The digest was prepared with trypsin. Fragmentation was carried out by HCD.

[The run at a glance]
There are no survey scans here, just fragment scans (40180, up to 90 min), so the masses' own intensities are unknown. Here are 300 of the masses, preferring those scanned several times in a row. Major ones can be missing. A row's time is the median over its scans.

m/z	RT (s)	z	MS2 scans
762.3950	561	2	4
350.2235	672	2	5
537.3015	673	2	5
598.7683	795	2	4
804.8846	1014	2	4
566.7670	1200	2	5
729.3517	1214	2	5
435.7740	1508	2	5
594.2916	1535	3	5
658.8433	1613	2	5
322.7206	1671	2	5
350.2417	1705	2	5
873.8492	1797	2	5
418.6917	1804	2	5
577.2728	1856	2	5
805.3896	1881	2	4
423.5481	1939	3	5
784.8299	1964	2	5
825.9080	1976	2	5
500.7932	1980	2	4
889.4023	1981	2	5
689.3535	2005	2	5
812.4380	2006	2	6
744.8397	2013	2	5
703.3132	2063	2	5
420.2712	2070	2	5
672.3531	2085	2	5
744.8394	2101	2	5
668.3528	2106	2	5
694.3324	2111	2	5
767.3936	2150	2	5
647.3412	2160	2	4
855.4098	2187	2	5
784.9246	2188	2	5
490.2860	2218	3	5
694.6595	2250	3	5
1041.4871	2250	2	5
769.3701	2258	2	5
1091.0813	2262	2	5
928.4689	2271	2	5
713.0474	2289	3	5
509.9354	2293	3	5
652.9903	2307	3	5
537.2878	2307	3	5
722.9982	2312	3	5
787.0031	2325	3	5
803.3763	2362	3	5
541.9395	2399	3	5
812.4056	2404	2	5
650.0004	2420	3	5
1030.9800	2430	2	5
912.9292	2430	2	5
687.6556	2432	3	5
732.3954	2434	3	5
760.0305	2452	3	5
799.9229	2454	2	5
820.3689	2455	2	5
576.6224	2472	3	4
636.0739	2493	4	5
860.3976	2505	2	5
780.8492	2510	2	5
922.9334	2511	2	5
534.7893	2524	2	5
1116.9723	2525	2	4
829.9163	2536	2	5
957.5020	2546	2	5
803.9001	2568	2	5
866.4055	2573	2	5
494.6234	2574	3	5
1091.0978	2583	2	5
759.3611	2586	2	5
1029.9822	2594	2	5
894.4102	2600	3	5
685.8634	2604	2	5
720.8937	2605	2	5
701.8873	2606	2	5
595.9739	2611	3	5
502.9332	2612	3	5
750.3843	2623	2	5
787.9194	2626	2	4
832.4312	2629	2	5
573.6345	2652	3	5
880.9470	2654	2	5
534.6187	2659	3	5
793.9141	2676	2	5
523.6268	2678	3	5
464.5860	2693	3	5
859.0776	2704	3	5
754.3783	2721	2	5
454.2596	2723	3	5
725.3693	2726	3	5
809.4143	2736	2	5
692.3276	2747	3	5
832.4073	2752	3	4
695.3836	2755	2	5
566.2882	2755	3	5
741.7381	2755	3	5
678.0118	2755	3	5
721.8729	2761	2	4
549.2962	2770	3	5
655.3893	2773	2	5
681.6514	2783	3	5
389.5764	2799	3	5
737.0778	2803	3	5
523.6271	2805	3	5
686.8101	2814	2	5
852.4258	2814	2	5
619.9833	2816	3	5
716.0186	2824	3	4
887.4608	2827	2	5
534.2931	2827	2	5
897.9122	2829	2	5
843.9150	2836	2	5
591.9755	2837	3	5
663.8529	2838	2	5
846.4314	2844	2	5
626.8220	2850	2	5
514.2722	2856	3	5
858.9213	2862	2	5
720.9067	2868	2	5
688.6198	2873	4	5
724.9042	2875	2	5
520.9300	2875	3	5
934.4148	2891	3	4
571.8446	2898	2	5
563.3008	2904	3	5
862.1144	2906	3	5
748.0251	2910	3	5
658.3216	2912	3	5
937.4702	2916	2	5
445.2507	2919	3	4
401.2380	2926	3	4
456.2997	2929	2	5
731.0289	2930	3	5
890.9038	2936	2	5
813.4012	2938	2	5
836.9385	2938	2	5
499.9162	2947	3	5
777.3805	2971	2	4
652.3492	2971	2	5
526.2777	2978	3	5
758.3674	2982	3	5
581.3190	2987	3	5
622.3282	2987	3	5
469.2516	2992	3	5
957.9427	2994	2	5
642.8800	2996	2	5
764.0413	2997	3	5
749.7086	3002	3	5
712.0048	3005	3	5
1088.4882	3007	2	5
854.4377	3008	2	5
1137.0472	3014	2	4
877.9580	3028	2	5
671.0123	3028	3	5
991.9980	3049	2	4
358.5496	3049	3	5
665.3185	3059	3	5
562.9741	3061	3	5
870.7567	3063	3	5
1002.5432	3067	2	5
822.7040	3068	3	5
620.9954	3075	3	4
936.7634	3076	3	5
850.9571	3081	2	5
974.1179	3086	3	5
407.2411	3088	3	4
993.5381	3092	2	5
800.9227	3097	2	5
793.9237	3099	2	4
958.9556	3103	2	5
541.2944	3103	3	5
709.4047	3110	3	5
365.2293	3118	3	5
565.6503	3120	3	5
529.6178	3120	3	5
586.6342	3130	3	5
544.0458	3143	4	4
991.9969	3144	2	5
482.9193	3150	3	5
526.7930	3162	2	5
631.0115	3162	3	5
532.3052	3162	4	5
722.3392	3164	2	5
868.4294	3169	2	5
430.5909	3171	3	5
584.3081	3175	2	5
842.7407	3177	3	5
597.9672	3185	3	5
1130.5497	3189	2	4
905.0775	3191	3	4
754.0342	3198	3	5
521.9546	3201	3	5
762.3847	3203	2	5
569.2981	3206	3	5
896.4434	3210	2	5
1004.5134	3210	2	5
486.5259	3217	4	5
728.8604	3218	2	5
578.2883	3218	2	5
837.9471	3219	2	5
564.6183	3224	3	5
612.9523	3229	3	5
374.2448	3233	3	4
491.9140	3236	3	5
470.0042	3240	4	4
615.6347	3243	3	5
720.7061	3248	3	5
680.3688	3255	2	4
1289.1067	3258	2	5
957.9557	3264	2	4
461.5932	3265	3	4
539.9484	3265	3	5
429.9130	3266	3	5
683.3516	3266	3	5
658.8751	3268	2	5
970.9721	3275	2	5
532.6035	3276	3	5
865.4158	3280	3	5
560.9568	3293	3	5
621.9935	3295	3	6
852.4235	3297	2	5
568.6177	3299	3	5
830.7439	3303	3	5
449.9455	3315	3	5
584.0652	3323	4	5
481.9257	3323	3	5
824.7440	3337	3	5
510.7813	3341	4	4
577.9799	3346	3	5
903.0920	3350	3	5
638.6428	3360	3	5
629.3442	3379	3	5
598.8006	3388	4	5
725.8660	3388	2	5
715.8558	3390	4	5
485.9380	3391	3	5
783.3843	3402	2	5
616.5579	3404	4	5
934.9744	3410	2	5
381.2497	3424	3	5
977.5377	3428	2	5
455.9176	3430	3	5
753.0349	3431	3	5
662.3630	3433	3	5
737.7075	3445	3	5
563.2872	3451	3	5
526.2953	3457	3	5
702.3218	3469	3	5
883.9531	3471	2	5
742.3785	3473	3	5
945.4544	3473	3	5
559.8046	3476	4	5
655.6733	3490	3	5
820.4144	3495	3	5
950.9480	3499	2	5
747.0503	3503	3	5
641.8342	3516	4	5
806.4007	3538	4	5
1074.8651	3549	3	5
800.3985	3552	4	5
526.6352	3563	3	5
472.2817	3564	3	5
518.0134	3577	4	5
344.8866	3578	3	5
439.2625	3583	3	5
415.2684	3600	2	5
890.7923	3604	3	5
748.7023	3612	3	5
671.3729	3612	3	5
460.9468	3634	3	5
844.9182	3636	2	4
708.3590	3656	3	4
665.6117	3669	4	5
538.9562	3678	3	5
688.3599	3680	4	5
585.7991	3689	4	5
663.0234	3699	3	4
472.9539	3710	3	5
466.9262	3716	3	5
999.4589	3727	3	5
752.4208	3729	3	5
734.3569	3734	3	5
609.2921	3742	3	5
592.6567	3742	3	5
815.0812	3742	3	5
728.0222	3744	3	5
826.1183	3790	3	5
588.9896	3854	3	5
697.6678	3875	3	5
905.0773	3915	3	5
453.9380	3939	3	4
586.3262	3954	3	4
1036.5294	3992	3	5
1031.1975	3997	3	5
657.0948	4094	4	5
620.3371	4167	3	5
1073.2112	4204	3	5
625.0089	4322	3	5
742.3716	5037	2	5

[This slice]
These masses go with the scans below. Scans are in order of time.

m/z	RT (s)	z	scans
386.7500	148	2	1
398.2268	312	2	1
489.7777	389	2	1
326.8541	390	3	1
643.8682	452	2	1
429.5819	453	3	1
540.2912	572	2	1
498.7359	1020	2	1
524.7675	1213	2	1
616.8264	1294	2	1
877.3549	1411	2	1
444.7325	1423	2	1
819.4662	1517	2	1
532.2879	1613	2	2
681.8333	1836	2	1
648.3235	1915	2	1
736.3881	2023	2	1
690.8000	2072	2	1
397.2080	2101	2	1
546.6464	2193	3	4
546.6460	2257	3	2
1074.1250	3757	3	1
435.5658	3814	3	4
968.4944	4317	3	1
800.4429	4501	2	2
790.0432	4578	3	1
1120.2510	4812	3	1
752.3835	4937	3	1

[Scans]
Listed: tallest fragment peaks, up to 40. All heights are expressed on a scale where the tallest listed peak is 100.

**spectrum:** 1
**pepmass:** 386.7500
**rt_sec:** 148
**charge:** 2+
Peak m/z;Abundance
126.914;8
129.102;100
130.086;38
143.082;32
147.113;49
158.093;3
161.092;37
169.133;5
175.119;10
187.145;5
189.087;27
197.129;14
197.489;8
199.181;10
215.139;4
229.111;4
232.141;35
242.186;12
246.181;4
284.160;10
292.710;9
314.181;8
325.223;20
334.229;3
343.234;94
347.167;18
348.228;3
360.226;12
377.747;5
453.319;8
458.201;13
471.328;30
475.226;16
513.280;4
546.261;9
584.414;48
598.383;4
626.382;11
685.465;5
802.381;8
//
Ions assigned:
147.113 → y1
246.181 → y2
343.234 → y3
471.328 → y4
584.414 → y5
292.710 → y5²⁺
685.465 → y6
189.087 → b2
626.382 → b6
129.102 → y1-H2O
130.086 → y1-NH3
325.223 → y3-H2O
453.319 → y4-H2O
334.229 → y6-H2O²⁺
284.160 → b3-H2O
161.092 → a2
377.747 → precursor-H2O²⁺
169.133 → internal PV-CO
187.145 → internal TL-CO
197.129 → internal PV
215.139 → internal TL
242.186 → internal LK
Top hit: STLKPVK (confidence 95%)

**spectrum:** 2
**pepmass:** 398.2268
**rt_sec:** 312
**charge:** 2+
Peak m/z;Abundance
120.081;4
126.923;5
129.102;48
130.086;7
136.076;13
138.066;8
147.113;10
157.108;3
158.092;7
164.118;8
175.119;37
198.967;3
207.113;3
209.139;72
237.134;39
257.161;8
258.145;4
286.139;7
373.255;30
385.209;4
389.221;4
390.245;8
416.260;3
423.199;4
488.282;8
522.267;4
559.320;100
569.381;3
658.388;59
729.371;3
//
Ions assigned:
175.119 → y1
373.255 → y3
488.282 → y4
559.320 → y5
658.388 → y6
237.134 → b2
423.199 → b4
522.267 → b5
157.108 → y1-H2O
158.092 → y1-NH3
257.161 → y2-NH3
209.139 → a2
389.221 → precursor-H2O²⁺
286.139 → internal VAD
385.209 → internal VADV
Top hit: HVADVVR (confidence 99%)

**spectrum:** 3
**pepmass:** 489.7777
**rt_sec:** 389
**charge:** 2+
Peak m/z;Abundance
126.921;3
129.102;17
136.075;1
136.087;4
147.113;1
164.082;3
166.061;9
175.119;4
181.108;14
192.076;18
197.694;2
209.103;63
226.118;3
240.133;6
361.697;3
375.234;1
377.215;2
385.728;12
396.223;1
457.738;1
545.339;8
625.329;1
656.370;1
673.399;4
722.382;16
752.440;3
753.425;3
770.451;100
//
Ions assigned:
175.119 → y1
375.234 → y3
545.339 → y5
673.399 → y6
770.451 → y7
385.728 → y7²⁺
209.103 → b2
656.370 → y6-NH3
752.440 → y7-H2O
753.425 → y7-NH3
377.215 → y7-NH3²⁺
181.108 → a2
226.118 → internal PQ
396.223 → internal PQGI
Top hit: AHPQGIISR (confidence 99%)

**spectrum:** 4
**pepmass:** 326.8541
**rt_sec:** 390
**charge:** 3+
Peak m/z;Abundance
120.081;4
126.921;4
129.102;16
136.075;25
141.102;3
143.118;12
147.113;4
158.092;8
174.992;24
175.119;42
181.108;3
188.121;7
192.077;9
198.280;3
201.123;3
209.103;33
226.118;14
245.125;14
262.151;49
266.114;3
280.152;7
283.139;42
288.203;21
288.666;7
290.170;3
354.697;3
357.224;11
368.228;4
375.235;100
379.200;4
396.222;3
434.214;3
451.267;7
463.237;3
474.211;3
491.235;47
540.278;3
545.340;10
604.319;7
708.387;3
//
Same neutral mass as scan 3, in a different charge state and at about the same time. The peaks in common include that scan's b2, y1, y3 and y5.
Ions assigned:
175.119 → y1
262.151 → y2
375.235 → y3
188.121 → y3²⁺
545.340 → y5
209.103 → b2
434.214 → b4
491.235 → b5
604.319 → b6
158.092 → y1-NH3
245.125 → y2-NH3
357.224 → y3-H2O
474.211 → b5-NH3
181.108 → a2
201.123 → internal IS
226.118 → internal PQ
283.139 → internal PQG
396.222 → internal PQGI
Top hit: AHPQGIISR (confidence 99%)

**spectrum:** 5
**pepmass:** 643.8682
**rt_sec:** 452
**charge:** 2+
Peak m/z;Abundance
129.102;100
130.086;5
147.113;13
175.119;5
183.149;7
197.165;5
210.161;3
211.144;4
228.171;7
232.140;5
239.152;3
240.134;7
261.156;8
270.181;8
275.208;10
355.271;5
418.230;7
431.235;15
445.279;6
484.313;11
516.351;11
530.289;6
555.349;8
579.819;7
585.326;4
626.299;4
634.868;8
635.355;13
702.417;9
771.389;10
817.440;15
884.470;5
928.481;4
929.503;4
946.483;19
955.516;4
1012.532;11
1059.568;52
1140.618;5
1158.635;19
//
Ions assigned:
147.113 → y1
275.208 → y2
516.351 → y4
702.417 → y6
817.440 → y7
946.483 → y8
1059.568 → y9
530.289 → y9²⁺
1158.635 → y10
579.819 → y10²⁺
228.171 → b2
585.326 → b5
771.389 → b7
884.470 → b8
1012.532 → b9
1140.618 → b10
129.102 → y1-H2O
130.086 → y1-NH3
928.481 → y8-H2O
210.161 → b2-H2O
211.144 → b2-NH3
634.868 → precursor-H2O²⁺
635.355 → precursor-NH3²⁺
Top hit: KVLEDADLQKK (confidence 99%)

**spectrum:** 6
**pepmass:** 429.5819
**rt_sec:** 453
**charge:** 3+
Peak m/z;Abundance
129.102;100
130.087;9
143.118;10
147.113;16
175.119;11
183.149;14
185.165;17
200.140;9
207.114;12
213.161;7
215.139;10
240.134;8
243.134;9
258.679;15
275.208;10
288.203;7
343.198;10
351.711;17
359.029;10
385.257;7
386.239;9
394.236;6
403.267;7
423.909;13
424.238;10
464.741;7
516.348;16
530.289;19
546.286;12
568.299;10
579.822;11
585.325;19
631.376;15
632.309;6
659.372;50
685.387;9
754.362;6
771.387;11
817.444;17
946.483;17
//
The same neutral mass as scan 5, at another charge and at about the same time. Recurring here: scan 5's b7, y1, y2, y4, y7, y8, y9²⁺ and y10²⁺.
Ions assigned:
147.113 → y1
275.208 → y2
403.267 → y3
516.348 → y4
258.679 → y4²⁺
631.376 → y5
351.711 → y6²⁺
817.444 → y7
946.483 → y8
530.289 → y9²⁺
579.822 → y10²⁺
585.325 → b5
771.387 → b7
129.102 → y1-H2O
130.087 → y1-NH3
385.257 → y3-H2O
386.239 → y3-NH3
685.387 → y6-NH3
343.198 → y6-NH3²⁺
464.741 → y8-H2O²⁺
568.299 → b5-NH3
754.362 → b7-NH3
423.909 → precursor-NH3³⁺
185.165 → internal VL-CO
213.161 → internal VL
215.139 → internal LE-CO
243.134 → internal LE
Top hit: KVLEDADLQKK (confidence 99%)

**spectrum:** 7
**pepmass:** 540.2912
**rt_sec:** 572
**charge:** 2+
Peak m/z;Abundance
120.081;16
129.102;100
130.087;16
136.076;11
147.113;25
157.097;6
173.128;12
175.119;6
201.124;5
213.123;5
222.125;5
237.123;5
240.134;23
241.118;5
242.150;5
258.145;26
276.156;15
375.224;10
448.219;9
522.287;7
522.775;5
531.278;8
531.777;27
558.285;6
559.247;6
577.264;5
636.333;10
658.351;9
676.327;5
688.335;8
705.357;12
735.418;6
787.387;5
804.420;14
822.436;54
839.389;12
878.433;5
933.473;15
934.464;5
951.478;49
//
Ions assigned:
147.113 → y1
276.156 → y2
375.224 → y3
522.287 → y4
636.333 → y5
735.418 → y6
822.436 → y7
951.478 → y8
258.145 → b2
558.285 → b5
705.357 → b6
804.420 → b7
933.473 → b8
129.102 → y1-H2O
130.087 → y1-NH3
934.464 → y8-NH3
240.134 → b2-H2O
241.118 → b2-NH3
688.335 → b6-NH3
787.387 → b7-NH3
531.278 → precursor-H2O²⁺
531.777 → precursor-NH3²⁺
448.219 → internal SVNF
120.081 → F immonium
Top hit: KESVNFVEK (confidence 99%)

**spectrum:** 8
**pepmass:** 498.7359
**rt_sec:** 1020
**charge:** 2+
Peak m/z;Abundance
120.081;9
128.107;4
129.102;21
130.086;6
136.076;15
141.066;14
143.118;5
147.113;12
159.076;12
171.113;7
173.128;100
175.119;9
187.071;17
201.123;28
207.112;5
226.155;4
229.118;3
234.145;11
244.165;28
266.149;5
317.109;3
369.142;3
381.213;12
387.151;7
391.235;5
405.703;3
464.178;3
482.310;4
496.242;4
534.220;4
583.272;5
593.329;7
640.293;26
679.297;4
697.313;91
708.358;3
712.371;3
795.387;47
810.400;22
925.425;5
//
Ions assigned:
147.113 → y1
234.145 → y2
381.213 → y3
496.242 → y4
583.272 → y5
640.293 → y6
697.313 → y7
810.400 → y8
405.703 → y8²⁺
925.425 → y9
187.071 → b2
129.102 → y1-H2O
130.086 → y1-NH3
159.076 → a2
143.118 → internal LG-CO
171.113 → internal LG
201.123 → internal DL-CO
229.118 → internal DL
317.109 → internal GGSD
120.081 → F immonium
Top hit: ADLGGSDFSK (confidence 99%)

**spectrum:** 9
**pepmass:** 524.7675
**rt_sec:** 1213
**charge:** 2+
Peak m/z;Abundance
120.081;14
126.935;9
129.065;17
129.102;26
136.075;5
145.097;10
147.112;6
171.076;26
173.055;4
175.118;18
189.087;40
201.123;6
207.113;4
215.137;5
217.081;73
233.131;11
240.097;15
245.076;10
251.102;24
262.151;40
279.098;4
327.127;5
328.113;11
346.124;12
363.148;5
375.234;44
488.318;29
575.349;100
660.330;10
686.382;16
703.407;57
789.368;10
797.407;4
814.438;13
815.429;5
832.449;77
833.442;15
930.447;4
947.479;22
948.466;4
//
Ions assigned:
175.118 → y1
262.151 → y2
375.234 → y3
488.318 → y4
575.349 → y5
703.407 → y6
832.449 → y7
947.479 → y8
217.081 → b2
346.124 → b3
686.382 → y6-NH3
814.438 → y7-H2O
815.429 → y7-NH3
930.447 → y8-NH3
328.113 → b3-H2O
189.087 → a2
201.123 → internal SL
245.076 → internal DE
Top hit: TDEQSLLSR (confidence 99%)

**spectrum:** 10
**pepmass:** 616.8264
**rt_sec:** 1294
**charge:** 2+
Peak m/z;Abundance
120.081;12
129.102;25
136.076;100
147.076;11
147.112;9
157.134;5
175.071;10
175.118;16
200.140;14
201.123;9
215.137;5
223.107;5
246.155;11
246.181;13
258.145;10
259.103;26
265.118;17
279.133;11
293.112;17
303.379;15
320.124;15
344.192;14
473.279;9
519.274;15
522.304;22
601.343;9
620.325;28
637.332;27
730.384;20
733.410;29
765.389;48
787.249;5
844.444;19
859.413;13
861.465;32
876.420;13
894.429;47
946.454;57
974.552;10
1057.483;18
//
Ions assigned:
147.112 → y1
246.181 → y2
519.274 → y5
620.325 → y6
733.410 → y7
861.465 → y8
974.552 → y9
259.103 → b3
129.102 → y1-H2O
844.444 → y8-NH3
Top hit: GSNIQLTTGDVK (confidence 99%)

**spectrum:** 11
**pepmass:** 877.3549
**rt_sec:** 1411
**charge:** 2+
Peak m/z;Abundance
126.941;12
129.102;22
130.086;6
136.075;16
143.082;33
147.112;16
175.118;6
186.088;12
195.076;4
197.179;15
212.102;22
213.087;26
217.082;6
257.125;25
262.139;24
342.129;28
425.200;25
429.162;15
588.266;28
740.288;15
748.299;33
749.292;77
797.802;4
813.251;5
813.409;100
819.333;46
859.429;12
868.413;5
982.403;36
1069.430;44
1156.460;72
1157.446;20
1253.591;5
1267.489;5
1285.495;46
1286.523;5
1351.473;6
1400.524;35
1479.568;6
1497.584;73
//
Ions assigned:
147.112 → y1
262.139 → y2
425.200 → y3
588.266 → y4
748.299 → y5
819.333 → y6
982.403 → y7
1069.430 → y8
1156.460 → y9
1285.495 → y10
1400.524 → y11
1497.584 → y12
749.292 → y12²⁺
143.082 → b2
257.125 → b3
129.102 → y1-H2O
130.086 → y1-NH3
1267.489 → y10-H2O
1479.568 → y12-H2O
740.288 → y12-H2O²⁺
797.802 → y13-NH3²⁺
186.088 → internal AN
212.102 → internal NP
213.087 → internal PD
217.082 → internal ES
342.129 → internal PDE
429.162 → internal PDES
136.075 → Y immonium
Top hit: AANPDESSYAC(cam)YYDK (confidence 99%)

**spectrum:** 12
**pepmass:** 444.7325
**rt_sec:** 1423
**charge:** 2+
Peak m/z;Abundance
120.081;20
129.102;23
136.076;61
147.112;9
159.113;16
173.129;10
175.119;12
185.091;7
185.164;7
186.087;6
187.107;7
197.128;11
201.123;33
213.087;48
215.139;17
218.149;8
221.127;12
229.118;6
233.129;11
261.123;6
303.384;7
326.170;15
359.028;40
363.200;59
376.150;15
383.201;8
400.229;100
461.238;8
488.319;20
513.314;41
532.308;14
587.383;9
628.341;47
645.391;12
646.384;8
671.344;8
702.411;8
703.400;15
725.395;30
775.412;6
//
Ions assigned:
175.119 → y1
400.229 → y4
513.314 → y5
628.341 → y6
725.395 → y7
363.200 → y7²⁺
261.123 → b2
376.150 → b3
383.201 → y4-NH3
233.129 → a2
185.091 → internal PD-CO
201.123 → internal DI-CO
213.087 → internal PD
229.118 → internal DI
326.170 → internal PDI
136.076 → Y immonium
Top hit: YPDIPGAR (confidence 85%)

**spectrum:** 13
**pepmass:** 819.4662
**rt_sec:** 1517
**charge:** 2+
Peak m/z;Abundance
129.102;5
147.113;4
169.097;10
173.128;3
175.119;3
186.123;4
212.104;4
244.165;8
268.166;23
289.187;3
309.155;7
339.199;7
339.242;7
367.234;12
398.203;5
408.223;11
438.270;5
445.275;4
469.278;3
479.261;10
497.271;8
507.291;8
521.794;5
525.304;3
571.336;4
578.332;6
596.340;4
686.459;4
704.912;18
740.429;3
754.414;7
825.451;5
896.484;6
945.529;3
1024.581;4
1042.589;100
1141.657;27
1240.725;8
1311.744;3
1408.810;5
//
Ions assigned:
147.113 → y1
289.187 → y3
445.275 → y5
686.459 → y7
945.529 → y10
1042.589 → y11
521.794 → y11²⁺
1141.657 → y12
571.336 → y12²⁺
1240.725 → y13
1408.810 → y15
704.912 → y15²⁺
740.429 → y16²⁺
398.203 → b5
497.271 → b6
596.340 → b7
129.102 → y1-H2O
1024.581 → y11-H2O
212.104 → b3-H2O
309.155 → b4-H2O
479.261 → b6-H2O
578.332 → b7-H2O
469.278 → a6
169.097 → internal AP
268.166 → internal PAV
367.234 → internal PAVV
Top hit: ASAPAVVPSGDKIGVAAK (confidence 99%)

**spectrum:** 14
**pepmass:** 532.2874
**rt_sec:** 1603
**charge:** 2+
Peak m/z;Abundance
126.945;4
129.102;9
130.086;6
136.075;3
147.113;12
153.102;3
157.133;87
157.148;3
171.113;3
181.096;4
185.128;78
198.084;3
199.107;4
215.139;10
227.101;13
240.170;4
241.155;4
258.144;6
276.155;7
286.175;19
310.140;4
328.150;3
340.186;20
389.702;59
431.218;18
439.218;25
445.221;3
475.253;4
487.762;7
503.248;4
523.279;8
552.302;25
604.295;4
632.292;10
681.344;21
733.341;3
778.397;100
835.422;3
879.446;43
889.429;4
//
Ions assigned:
147.113 → y1
276.155 → y2
439.218 → y3
552.302 → y4
681.344 → y5
778.397 → y6
389.702 → y6²⁺
879.446 → y7
185.128 → b2
286.175 → b3
129.102 → y1-H2O
130.086 → y1-NH3
258.144 → y2-H2O
431.218 → y7-H2O²⁺
487.762 → y8-H2O²⁺
157.133 → a2
523.279 → precursor-H2O²⁺
171.113 → internal TP-CO
181.096 → internal TP-H2O
199.107 → internal TP
215.139 → internal LT
227.101 → internal PE
310.140 → internal TPE-H2O
328.150 → internal TPE
340.186 → internal PEI
503.248 → internal PEIY
632.292 → internal PEIYE
136.075 → Y immonium
Top hit: ALTPEIYEK (confidence 99%)

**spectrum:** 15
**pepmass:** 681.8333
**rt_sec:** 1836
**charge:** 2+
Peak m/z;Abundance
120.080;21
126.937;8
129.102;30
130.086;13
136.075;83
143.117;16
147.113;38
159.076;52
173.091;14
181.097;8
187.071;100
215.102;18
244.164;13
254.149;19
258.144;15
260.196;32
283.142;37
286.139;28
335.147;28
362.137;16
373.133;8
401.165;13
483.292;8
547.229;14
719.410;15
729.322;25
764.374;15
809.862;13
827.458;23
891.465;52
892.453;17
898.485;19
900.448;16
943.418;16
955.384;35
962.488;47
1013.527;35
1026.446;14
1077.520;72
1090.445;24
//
Ions assigned:
147.113 → y1
260.196 → y2
719.410 → y6
891.465 → y8
962.488 → y9
1077.520 → y10
187.071 → b2
286.139 → b3
401.165 → b4
129.102 → y1-H2O
130.086 → y1-NH3
827.458 → y8-CH4SO
1013.527 → y10-CH4SO
159.076 → a2
258.144 → a3
215.102 → internal VD
Top hit: DAVDAGDM(ox)QAILK (confidence 99%)

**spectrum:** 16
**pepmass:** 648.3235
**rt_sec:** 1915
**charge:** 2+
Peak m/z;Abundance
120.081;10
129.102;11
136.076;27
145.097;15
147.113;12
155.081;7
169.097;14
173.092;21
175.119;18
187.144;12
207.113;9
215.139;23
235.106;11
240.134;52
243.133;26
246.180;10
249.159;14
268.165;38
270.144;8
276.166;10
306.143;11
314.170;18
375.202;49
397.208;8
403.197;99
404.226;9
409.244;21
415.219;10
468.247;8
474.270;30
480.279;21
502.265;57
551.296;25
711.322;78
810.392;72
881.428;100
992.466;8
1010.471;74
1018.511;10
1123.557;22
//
Ions assigned:
175.119 → y1
276.166 → y2
404.226 → y3
551.296 → y4
711.322 → y5
810.392 → y6
881.428 → y7
1010.471 → y8
1123.557 → y9
173.092 → b2
415.219 → b4
992.466 → y8-H2O
155.081 → b2-H2O
268.165 → b3-H2O
397.208 → b4-H2O
468.247 → b5-H2O
145.097 → a2
187.144 → internal TL-CO
215.139 → internal TL
243.133 → internal LE
314.170 → internal LEA
120.081 → F immonium
Top hit: ATLEAVC(cam)FQTR (confidence 99%)

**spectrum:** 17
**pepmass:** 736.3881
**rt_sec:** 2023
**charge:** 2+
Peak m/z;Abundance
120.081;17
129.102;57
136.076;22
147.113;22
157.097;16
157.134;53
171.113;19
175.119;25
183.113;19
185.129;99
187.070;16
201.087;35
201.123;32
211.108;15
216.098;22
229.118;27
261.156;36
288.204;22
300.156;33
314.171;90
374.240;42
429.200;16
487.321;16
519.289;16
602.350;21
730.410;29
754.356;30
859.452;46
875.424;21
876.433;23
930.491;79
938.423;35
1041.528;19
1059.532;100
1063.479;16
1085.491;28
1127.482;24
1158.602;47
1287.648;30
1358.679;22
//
Ions assigned:
147.113 → y1
261.156 → y2
374.240 → y3
487.321 → y4
602.350 → y5
730.410 → y6
859.452 → y7
930.491 → y8
1059.532 → y9
1158.602 → y10
1287.648 → y11
1358.679 → y12
185.129 → b2
314.171 → b3
129.102 → y1-H2O
1041.528 → y9-H2O
157.134 → a2
201.087 → internal AE
201.123 → internal EV-CO
211.108 → internal EV-H2O
229.118 → internal EV
300.156 → internal AEV
429.200 → internal AEVE
Top hit: IAEVEAEQDILNK (confidence 99%)

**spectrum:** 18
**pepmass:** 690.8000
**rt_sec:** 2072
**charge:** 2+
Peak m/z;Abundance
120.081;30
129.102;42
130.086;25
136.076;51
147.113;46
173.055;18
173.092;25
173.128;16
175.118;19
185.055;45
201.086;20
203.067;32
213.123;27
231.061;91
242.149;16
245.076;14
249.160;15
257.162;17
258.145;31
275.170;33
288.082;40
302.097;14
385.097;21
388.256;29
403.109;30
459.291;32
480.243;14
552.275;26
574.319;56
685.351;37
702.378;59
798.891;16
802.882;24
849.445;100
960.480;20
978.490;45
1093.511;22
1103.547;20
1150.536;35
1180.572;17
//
Ions assigned:
147.113 → y1
275.170 → y2
388.256 → y3
459.291 → y4
574.319 → y5
702.378 → y6
849.445 → y7
978.490 → y8
1093.511 → y9
1150.536 → y10
231.061 → b2
288.082 → b3
403.109 → b4
129.102 → y1-H2O
130.086 → y1-NH3
257.162 → y2-H2O
258.145 → y2-NH3
685.351 → y6-NH3
960.480 → y8-H2O
385.097 → b4-H2O
203.067 → a2
173.055 → internal DG
242.149 → internal LQ
245.076 → internal DE
302.097 → internal GDE
120.081 → F immonium
Top hit: DDGDEFQDALQK (confidence 99%)

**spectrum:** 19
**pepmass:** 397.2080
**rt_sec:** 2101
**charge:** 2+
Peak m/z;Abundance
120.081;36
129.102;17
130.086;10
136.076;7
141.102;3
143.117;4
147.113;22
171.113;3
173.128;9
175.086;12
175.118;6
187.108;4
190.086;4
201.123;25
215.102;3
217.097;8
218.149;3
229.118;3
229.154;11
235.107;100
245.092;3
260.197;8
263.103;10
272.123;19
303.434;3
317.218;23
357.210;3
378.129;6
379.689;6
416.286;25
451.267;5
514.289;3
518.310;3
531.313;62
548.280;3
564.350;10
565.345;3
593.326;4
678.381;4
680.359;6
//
Ions assigned:
147.113 → y1
260.197 → y2
317.218 → y3
416.286 → y4
531.313 → y5
678.381 → y6
263.103 → b2
378.129 → b3
129.102 → y1-H2O
130.086 → y1-NH3
514.289 → y5-NH3
245.092 → b2-H2O
235.107 → a2
143.117 → internal GL-CO
171.113 → internal GL
187.108 → internal DV-CO
215.102 → internal DV
272.123 → internal DVG
120.081 → F immonium
Top hit: DFDVGLK (confidence 99%)

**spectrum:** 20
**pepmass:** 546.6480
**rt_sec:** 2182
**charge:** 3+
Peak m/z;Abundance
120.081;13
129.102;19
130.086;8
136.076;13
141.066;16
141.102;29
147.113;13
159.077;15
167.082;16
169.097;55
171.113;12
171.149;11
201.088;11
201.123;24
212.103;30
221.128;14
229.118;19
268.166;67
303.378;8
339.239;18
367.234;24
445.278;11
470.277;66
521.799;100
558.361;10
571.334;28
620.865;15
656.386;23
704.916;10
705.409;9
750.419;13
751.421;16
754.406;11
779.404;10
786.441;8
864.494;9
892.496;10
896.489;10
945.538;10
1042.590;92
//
Same neutral mass as scan 13, in a different charge state, but 11 min later. Shared peaks include that scan's y1, y5, y10, y11, y11²⁺, y12²⁺ and y15²⁺.
Ions assigned:
147.113 → y1
445.278 → y5
558.361 → y6
945.538 → y10
1042.590 → y11
521.799 → y11²⁺
571.334 → y12²⁺
620.865 → y13²⁺
656.386 → y14²⁺
704.916 → y15²⁺
470.277 → y15³⁺
159.077 → b2
129.102 → y1-H2O
130.086 → y1-NH3
201.123 → y2-NH3
141.066 → b2-H2O
212.103 → b3-H2O
141.102 → internal AP-CO
169.097 → internal AP
171.113 → internal AV
268.166 → internal PAV
367.234 → internal PAVV
Top hit: ASAPAVVPSGDKIGVAAK (confidence 99%)

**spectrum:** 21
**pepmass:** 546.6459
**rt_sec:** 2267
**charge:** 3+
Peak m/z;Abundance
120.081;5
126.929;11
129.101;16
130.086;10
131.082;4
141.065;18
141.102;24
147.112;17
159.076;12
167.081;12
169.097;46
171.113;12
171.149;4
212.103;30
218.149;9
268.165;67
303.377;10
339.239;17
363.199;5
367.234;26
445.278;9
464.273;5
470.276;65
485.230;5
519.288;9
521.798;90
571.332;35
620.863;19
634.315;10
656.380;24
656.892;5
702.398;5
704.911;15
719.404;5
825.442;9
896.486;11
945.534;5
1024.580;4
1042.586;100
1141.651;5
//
Same neutral mass as scan 13, at another charge, but 13 min later. The peaks in common include that scan's y1, y5, y10, y11, y11²⁺, y12, y12²⁺ and y15²⁺.
Ions assigned:
147.112 → y1
218.149 → y2
445.278 → y5
945.534 → y10
1042.586 → y11
521.798 → y11²⁺
1141.651 → y12
571.332 → y12²⁺
620.863 → y13²⁺
656.380 → y14²⁺
704.911 → y15²⁺
470.276 → y15³⁺
159.076 → b2
129.101 → y1-H2O
130.086 → y1-NH3
1024.580 → y11-H2O
141.065 → b2-H2O
212.103 → b3-H2O
131.082 → a2
141.102 → internal AP-CO
169.097 → internal AP
171.113 → internal AV
268.165 → internal PAV
367.234 → internal PAVV
Top hit: ASAPAVVPSGDKIGVAAK (confidence 99%)

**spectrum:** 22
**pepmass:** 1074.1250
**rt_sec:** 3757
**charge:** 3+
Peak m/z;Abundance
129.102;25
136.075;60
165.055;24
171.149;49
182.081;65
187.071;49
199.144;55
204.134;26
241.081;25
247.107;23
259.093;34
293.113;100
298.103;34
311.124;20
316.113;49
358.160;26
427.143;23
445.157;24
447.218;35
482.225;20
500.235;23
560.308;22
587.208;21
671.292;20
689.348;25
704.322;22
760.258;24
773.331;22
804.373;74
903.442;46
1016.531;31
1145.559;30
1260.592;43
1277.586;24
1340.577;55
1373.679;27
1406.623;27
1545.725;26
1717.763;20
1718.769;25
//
Ions assigned:
182.081 → y1
311.124 → y2
358.160 → b3
500.235 → b5
1277.586 → b11
1406.623 → b12
293.113 → y2-H2O
482.225 → b5-H2O
298.103 → internal DAE-H2O
316.113 → internal DAE
445.157 → internal EGEE
136.075 → Y immonium
Top hit: EDLAALEKDYEEVGVDSVDAEGEEEGEEY with an M+2 precursor (confidence 60%)

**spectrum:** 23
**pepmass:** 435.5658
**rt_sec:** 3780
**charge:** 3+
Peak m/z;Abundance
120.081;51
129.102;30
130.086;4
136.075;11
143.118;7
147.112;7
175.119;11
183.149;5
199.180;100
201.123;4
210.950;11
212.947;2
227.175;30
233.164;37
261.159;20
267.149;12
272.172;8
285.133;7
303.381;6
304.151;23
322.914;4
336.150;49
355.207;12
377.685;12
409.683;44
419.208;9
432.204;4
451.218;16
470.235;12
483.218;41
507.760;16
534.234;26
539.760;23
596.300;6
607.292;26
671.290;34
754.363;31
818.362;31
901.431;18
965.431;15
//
Ions assigned:
175.119 → y1
272.172 → y2
419.208 → y3
534.234 → y4
671.290 → y5
336.150 → y5²⁺
818.362 → y6
409.683 → y6²⁺
965.431 → y7
483.218 → y7²⁺
539.760 → y8²⁺
596.300 → y9²⁺
227.175 → b2
355.207 → y3-CH4SO
470.235 → y4-CH4SO
607.292 → y5-CH4SO
304.151 → y5-CH4SO²⁺
754.363 → y6-CH4SO
377.685 → y6-CH4SO²⁺
901.431 → y7-CH4SO
451.218 → y7-CH4SO²⁺
507.760 → y8-CH4SO²⁺
199.180 → a2
233.164 → internal IF-CO
261.159 → internal IF
285.133 → internal FH
432.204 → internal FFH
120.081 → F immonium
Top hit: LLIFFHDM(ox)PR (confidence 99%)

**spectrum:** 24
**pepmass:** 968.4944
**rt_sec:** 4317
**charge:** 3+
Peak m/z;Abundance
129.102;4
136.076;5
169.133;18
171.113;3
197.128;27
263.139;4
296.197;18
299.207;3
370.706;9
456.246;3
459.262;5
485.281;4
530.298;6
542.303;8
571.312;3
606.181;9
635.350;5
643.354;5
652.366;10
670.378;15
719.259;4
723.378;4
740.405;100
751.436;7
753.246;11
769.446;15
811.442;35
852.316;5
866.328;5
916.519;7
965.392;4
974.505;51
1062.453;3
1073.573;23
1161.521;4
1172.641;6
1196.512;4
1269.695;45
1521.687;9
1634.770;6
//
Ions assigned:
485.281 → y4
542.303 → y5
643.354 → y6
740.405 → y7
370.706 → y7²⁺
811.442 → y8
974.505 → y9
1073.573 → y10
1172.641 → y11
1269.695 → y12
635.350 → y12²⁺
171.113 → b2
456.246 → b5
670.378 → b7
769.446 → b8
916.519 → b9
1521.687 → b14
1634.770 → b15
723.378 → y7-NH3
652.366 → b7-H2O
751.436 → b8-H2O
169.133 → internal PV-CO
197.128 → internal PV
263.139 → internal VY
296.197 → internal PVV
459.262 → internal PVVY
530.298 → internal PVVYA
136.076 → Y immonium
Top hit: AVGVETLVFSC(cam)DQDLPVVYAPTGPVNR (confidence 99%)

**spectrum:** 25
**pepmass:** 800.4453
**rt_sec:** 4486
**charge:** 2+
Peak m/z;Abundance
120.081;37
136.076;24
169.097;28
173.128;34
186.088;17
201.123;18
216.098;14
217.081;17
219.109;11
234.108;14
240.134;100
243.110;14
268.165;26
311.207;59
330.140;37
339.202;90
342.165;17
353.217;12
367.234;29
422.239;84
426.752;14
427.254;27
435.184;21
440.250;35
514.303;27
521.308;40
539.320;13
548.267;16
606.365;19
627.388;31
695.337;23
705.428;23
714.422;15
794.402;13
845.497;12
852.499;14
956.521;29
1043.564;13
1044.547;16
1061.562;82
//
Ions assigned:
234.108 → y2
435.184 → y5
548.267 → y6
695.337 → y7
794.402 → y8
1061.562 → y11
201.123 → b2
440.250 → b5
539.320 → b6
216.098 → y2-H2O
217.081 → y2-NH3
330.140 → y4-H2O
422.239 → b5-H2O
521.308 → b6-H2O
173.128 → a2
169.097 → internal PA
186.088 → internal GQ
240.134 → internal PAA
243.110 → internal GGQ
268.165 → internal VPA
339.202 → internal VPAA
367.234 → internal VPGI
514.303 → internal PGIVF
627.388 → internal PGIVFL
120.081 → F immonium
Top hit: TVPAAVPGIVFLSGGQS (confidence 99%)

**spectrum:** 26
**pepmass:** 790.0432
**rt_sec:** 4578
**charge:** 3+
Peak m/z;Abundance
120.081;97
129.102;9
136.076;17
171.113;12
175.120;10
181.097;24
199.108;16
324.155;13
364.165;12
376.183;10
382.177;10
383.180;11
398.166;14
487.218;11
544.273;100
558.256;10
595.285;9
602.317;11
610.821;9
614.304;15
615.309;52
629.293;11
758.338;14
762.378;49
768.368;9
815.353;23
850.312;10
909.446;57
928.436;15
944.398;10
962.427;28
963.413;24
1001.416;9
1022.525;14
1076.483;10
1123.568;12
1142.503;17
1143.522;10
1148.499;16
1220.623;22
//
Ions assigned:
376.183 → y3
544.273 → y5
615.309 → y6
762.378 → y7
909.446 → y8
1022.525 → y9
1123.568 → y10
1220.623 → y11
610.821 → y11²⁺
815.353 → b8
944.398 → b9
1001.416 → b10
1148.499 → b11
129.102 → y1-H2O
602.317 → y11-NH3²⁺
768.368 → y14-H2O²⁺
171.113 → internal PT-CO
181.097 → internal PT-H2O
199.108 → internal PT
324.155 → internal PPE
398.166 → internal PAND
487.218 → internal PPEY
558.256 → internal PPEYA
629.293 → internal PPEYAA
120.081 → F immonium
136.076 → Y immonium
Top hit: DAPPEYAAEGFPTIFFAPANDK (confidence 99%)

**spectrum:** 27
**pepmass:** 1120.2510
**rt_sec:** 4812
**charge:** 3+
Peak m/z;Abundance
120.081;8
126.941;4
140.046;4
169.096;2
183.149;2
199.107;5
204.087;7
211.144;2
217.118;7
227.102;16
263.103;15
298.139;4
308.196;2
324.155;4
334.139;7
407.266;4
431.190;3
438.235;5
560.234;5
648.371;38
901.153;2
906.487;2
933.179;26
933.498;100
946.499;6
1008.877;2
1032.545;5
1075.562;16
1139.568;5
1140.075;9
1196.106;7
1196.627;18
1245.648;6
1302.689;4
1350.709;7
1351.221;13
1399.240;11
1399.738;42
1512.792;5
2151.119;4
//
Ions assigned:
438.235 → y4
648.371 → y6
946.499 → y17²⁺
1139.568 → y20²⁺
1196.106 → y21²⁺
1245.648 → y22²⁺
1350.709 → y24²⁺
1399.240 → y25²⁺
263.103 → b2
334.139 → b3
431.190 → b4
560.234 → b5
217.118 → y2-NH3
298.139 → internal APE
308.196 → internal PPL
324.155 → internal PEP
407.266 → internal PPLV
120.081 → F immonium
1140.075 → y20²⁺ M+1
1351.221 → y24²⁺ M+1
1399.738 → y25²⁺ M+1
Top hit: FDAPEPPLVLEEQPGVTRPLNFFDPLGFSK with an M+2 precursor (confidence 85%)

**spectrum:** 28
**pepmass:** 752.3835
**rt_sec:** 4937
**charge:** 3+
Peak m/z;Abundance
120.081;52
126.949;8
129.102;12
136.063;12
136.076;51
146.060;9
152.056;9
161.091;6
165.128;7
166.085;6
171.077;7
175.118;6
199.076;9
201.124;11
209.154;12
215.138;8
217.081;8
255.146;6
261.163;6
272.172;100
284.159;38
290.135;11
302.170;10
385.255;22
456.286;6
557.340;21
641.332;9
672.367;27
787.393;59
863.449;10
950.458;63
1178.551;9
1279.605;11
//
Ions assigned:
175.118 → y1
272.172 → y2
385.255 → y3
456.286 → y4
557.340 → y5
672.367 → y6
787.393 → y7
950.458 → y8
1279.605 → y11
302.170 → b3
863.449 → b8
255.146 → y2-NH3
171.077 → b2-H2O
284.159 → b3-H2O
161.091 → a2
201.124 → internal SL
215.138 → internal TL
217.081 → internal TD
120.081 → F immonium
136.076 → Y immonium
Top hit: STLVDSLFLTDLYDDTAIPR (confidence 99%)

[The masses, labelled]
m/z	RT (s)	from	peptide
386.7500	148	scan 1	STLKPVK
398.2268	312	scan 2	HVADVVR
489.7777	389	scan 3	AHPQGIISR
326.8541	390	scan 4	AHPQGIISR
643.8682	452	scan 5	KVLEDADLQKK
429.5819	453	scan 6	KVLEDADLQKK
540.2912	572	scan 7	KESVNFVEK
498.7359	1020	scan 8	ADLGGSDFSK
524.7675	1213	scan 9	TDEQSLLSR
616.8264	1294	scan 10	GSNIQLTTGDVK
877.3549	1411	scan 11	AANPDESSYAC(cam)YYDK
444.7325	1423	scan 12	YPDIPGAR
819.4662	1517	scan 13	ASAPAVVPSGDKIGVAAK
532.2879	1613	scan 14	ALTPEIYEK
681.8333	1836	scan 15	DAVDAGDM(ox)QAILK
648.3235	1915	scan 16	ATLEAVC(cam)FQTR
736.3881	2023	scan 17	IAEVEAEQDILNK
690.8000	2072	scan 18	DDGDEFQDALQK
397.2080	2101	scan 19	DFDVGLK
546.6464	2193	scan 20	ASAPAVVPSGDKIGVAAK
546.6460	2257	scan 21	ASAPAVVPSGDKIGVAAK
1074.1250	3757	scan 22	EDLAALEKDYEEVGVDSVDAEGEEEGEEY with an M+2 precursor (uncertain)
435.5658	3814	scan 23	LLIFFHDM(ox)PR
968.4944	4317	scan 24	AVGVETLVFSC(cam)DQDLPVVYAPTGPVNR
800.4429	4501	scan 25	TVPAAVPGIVFLSGGQS
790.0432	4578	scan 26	DAPPEYAAEGFPTIFFAPANDK
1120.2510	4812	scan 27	FDAPEPPLVLEEQPGVTRPLNFFDPLGFSK with an M+2 precursor
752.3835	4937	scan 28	STLVDSLFLTDLYDDTAIPR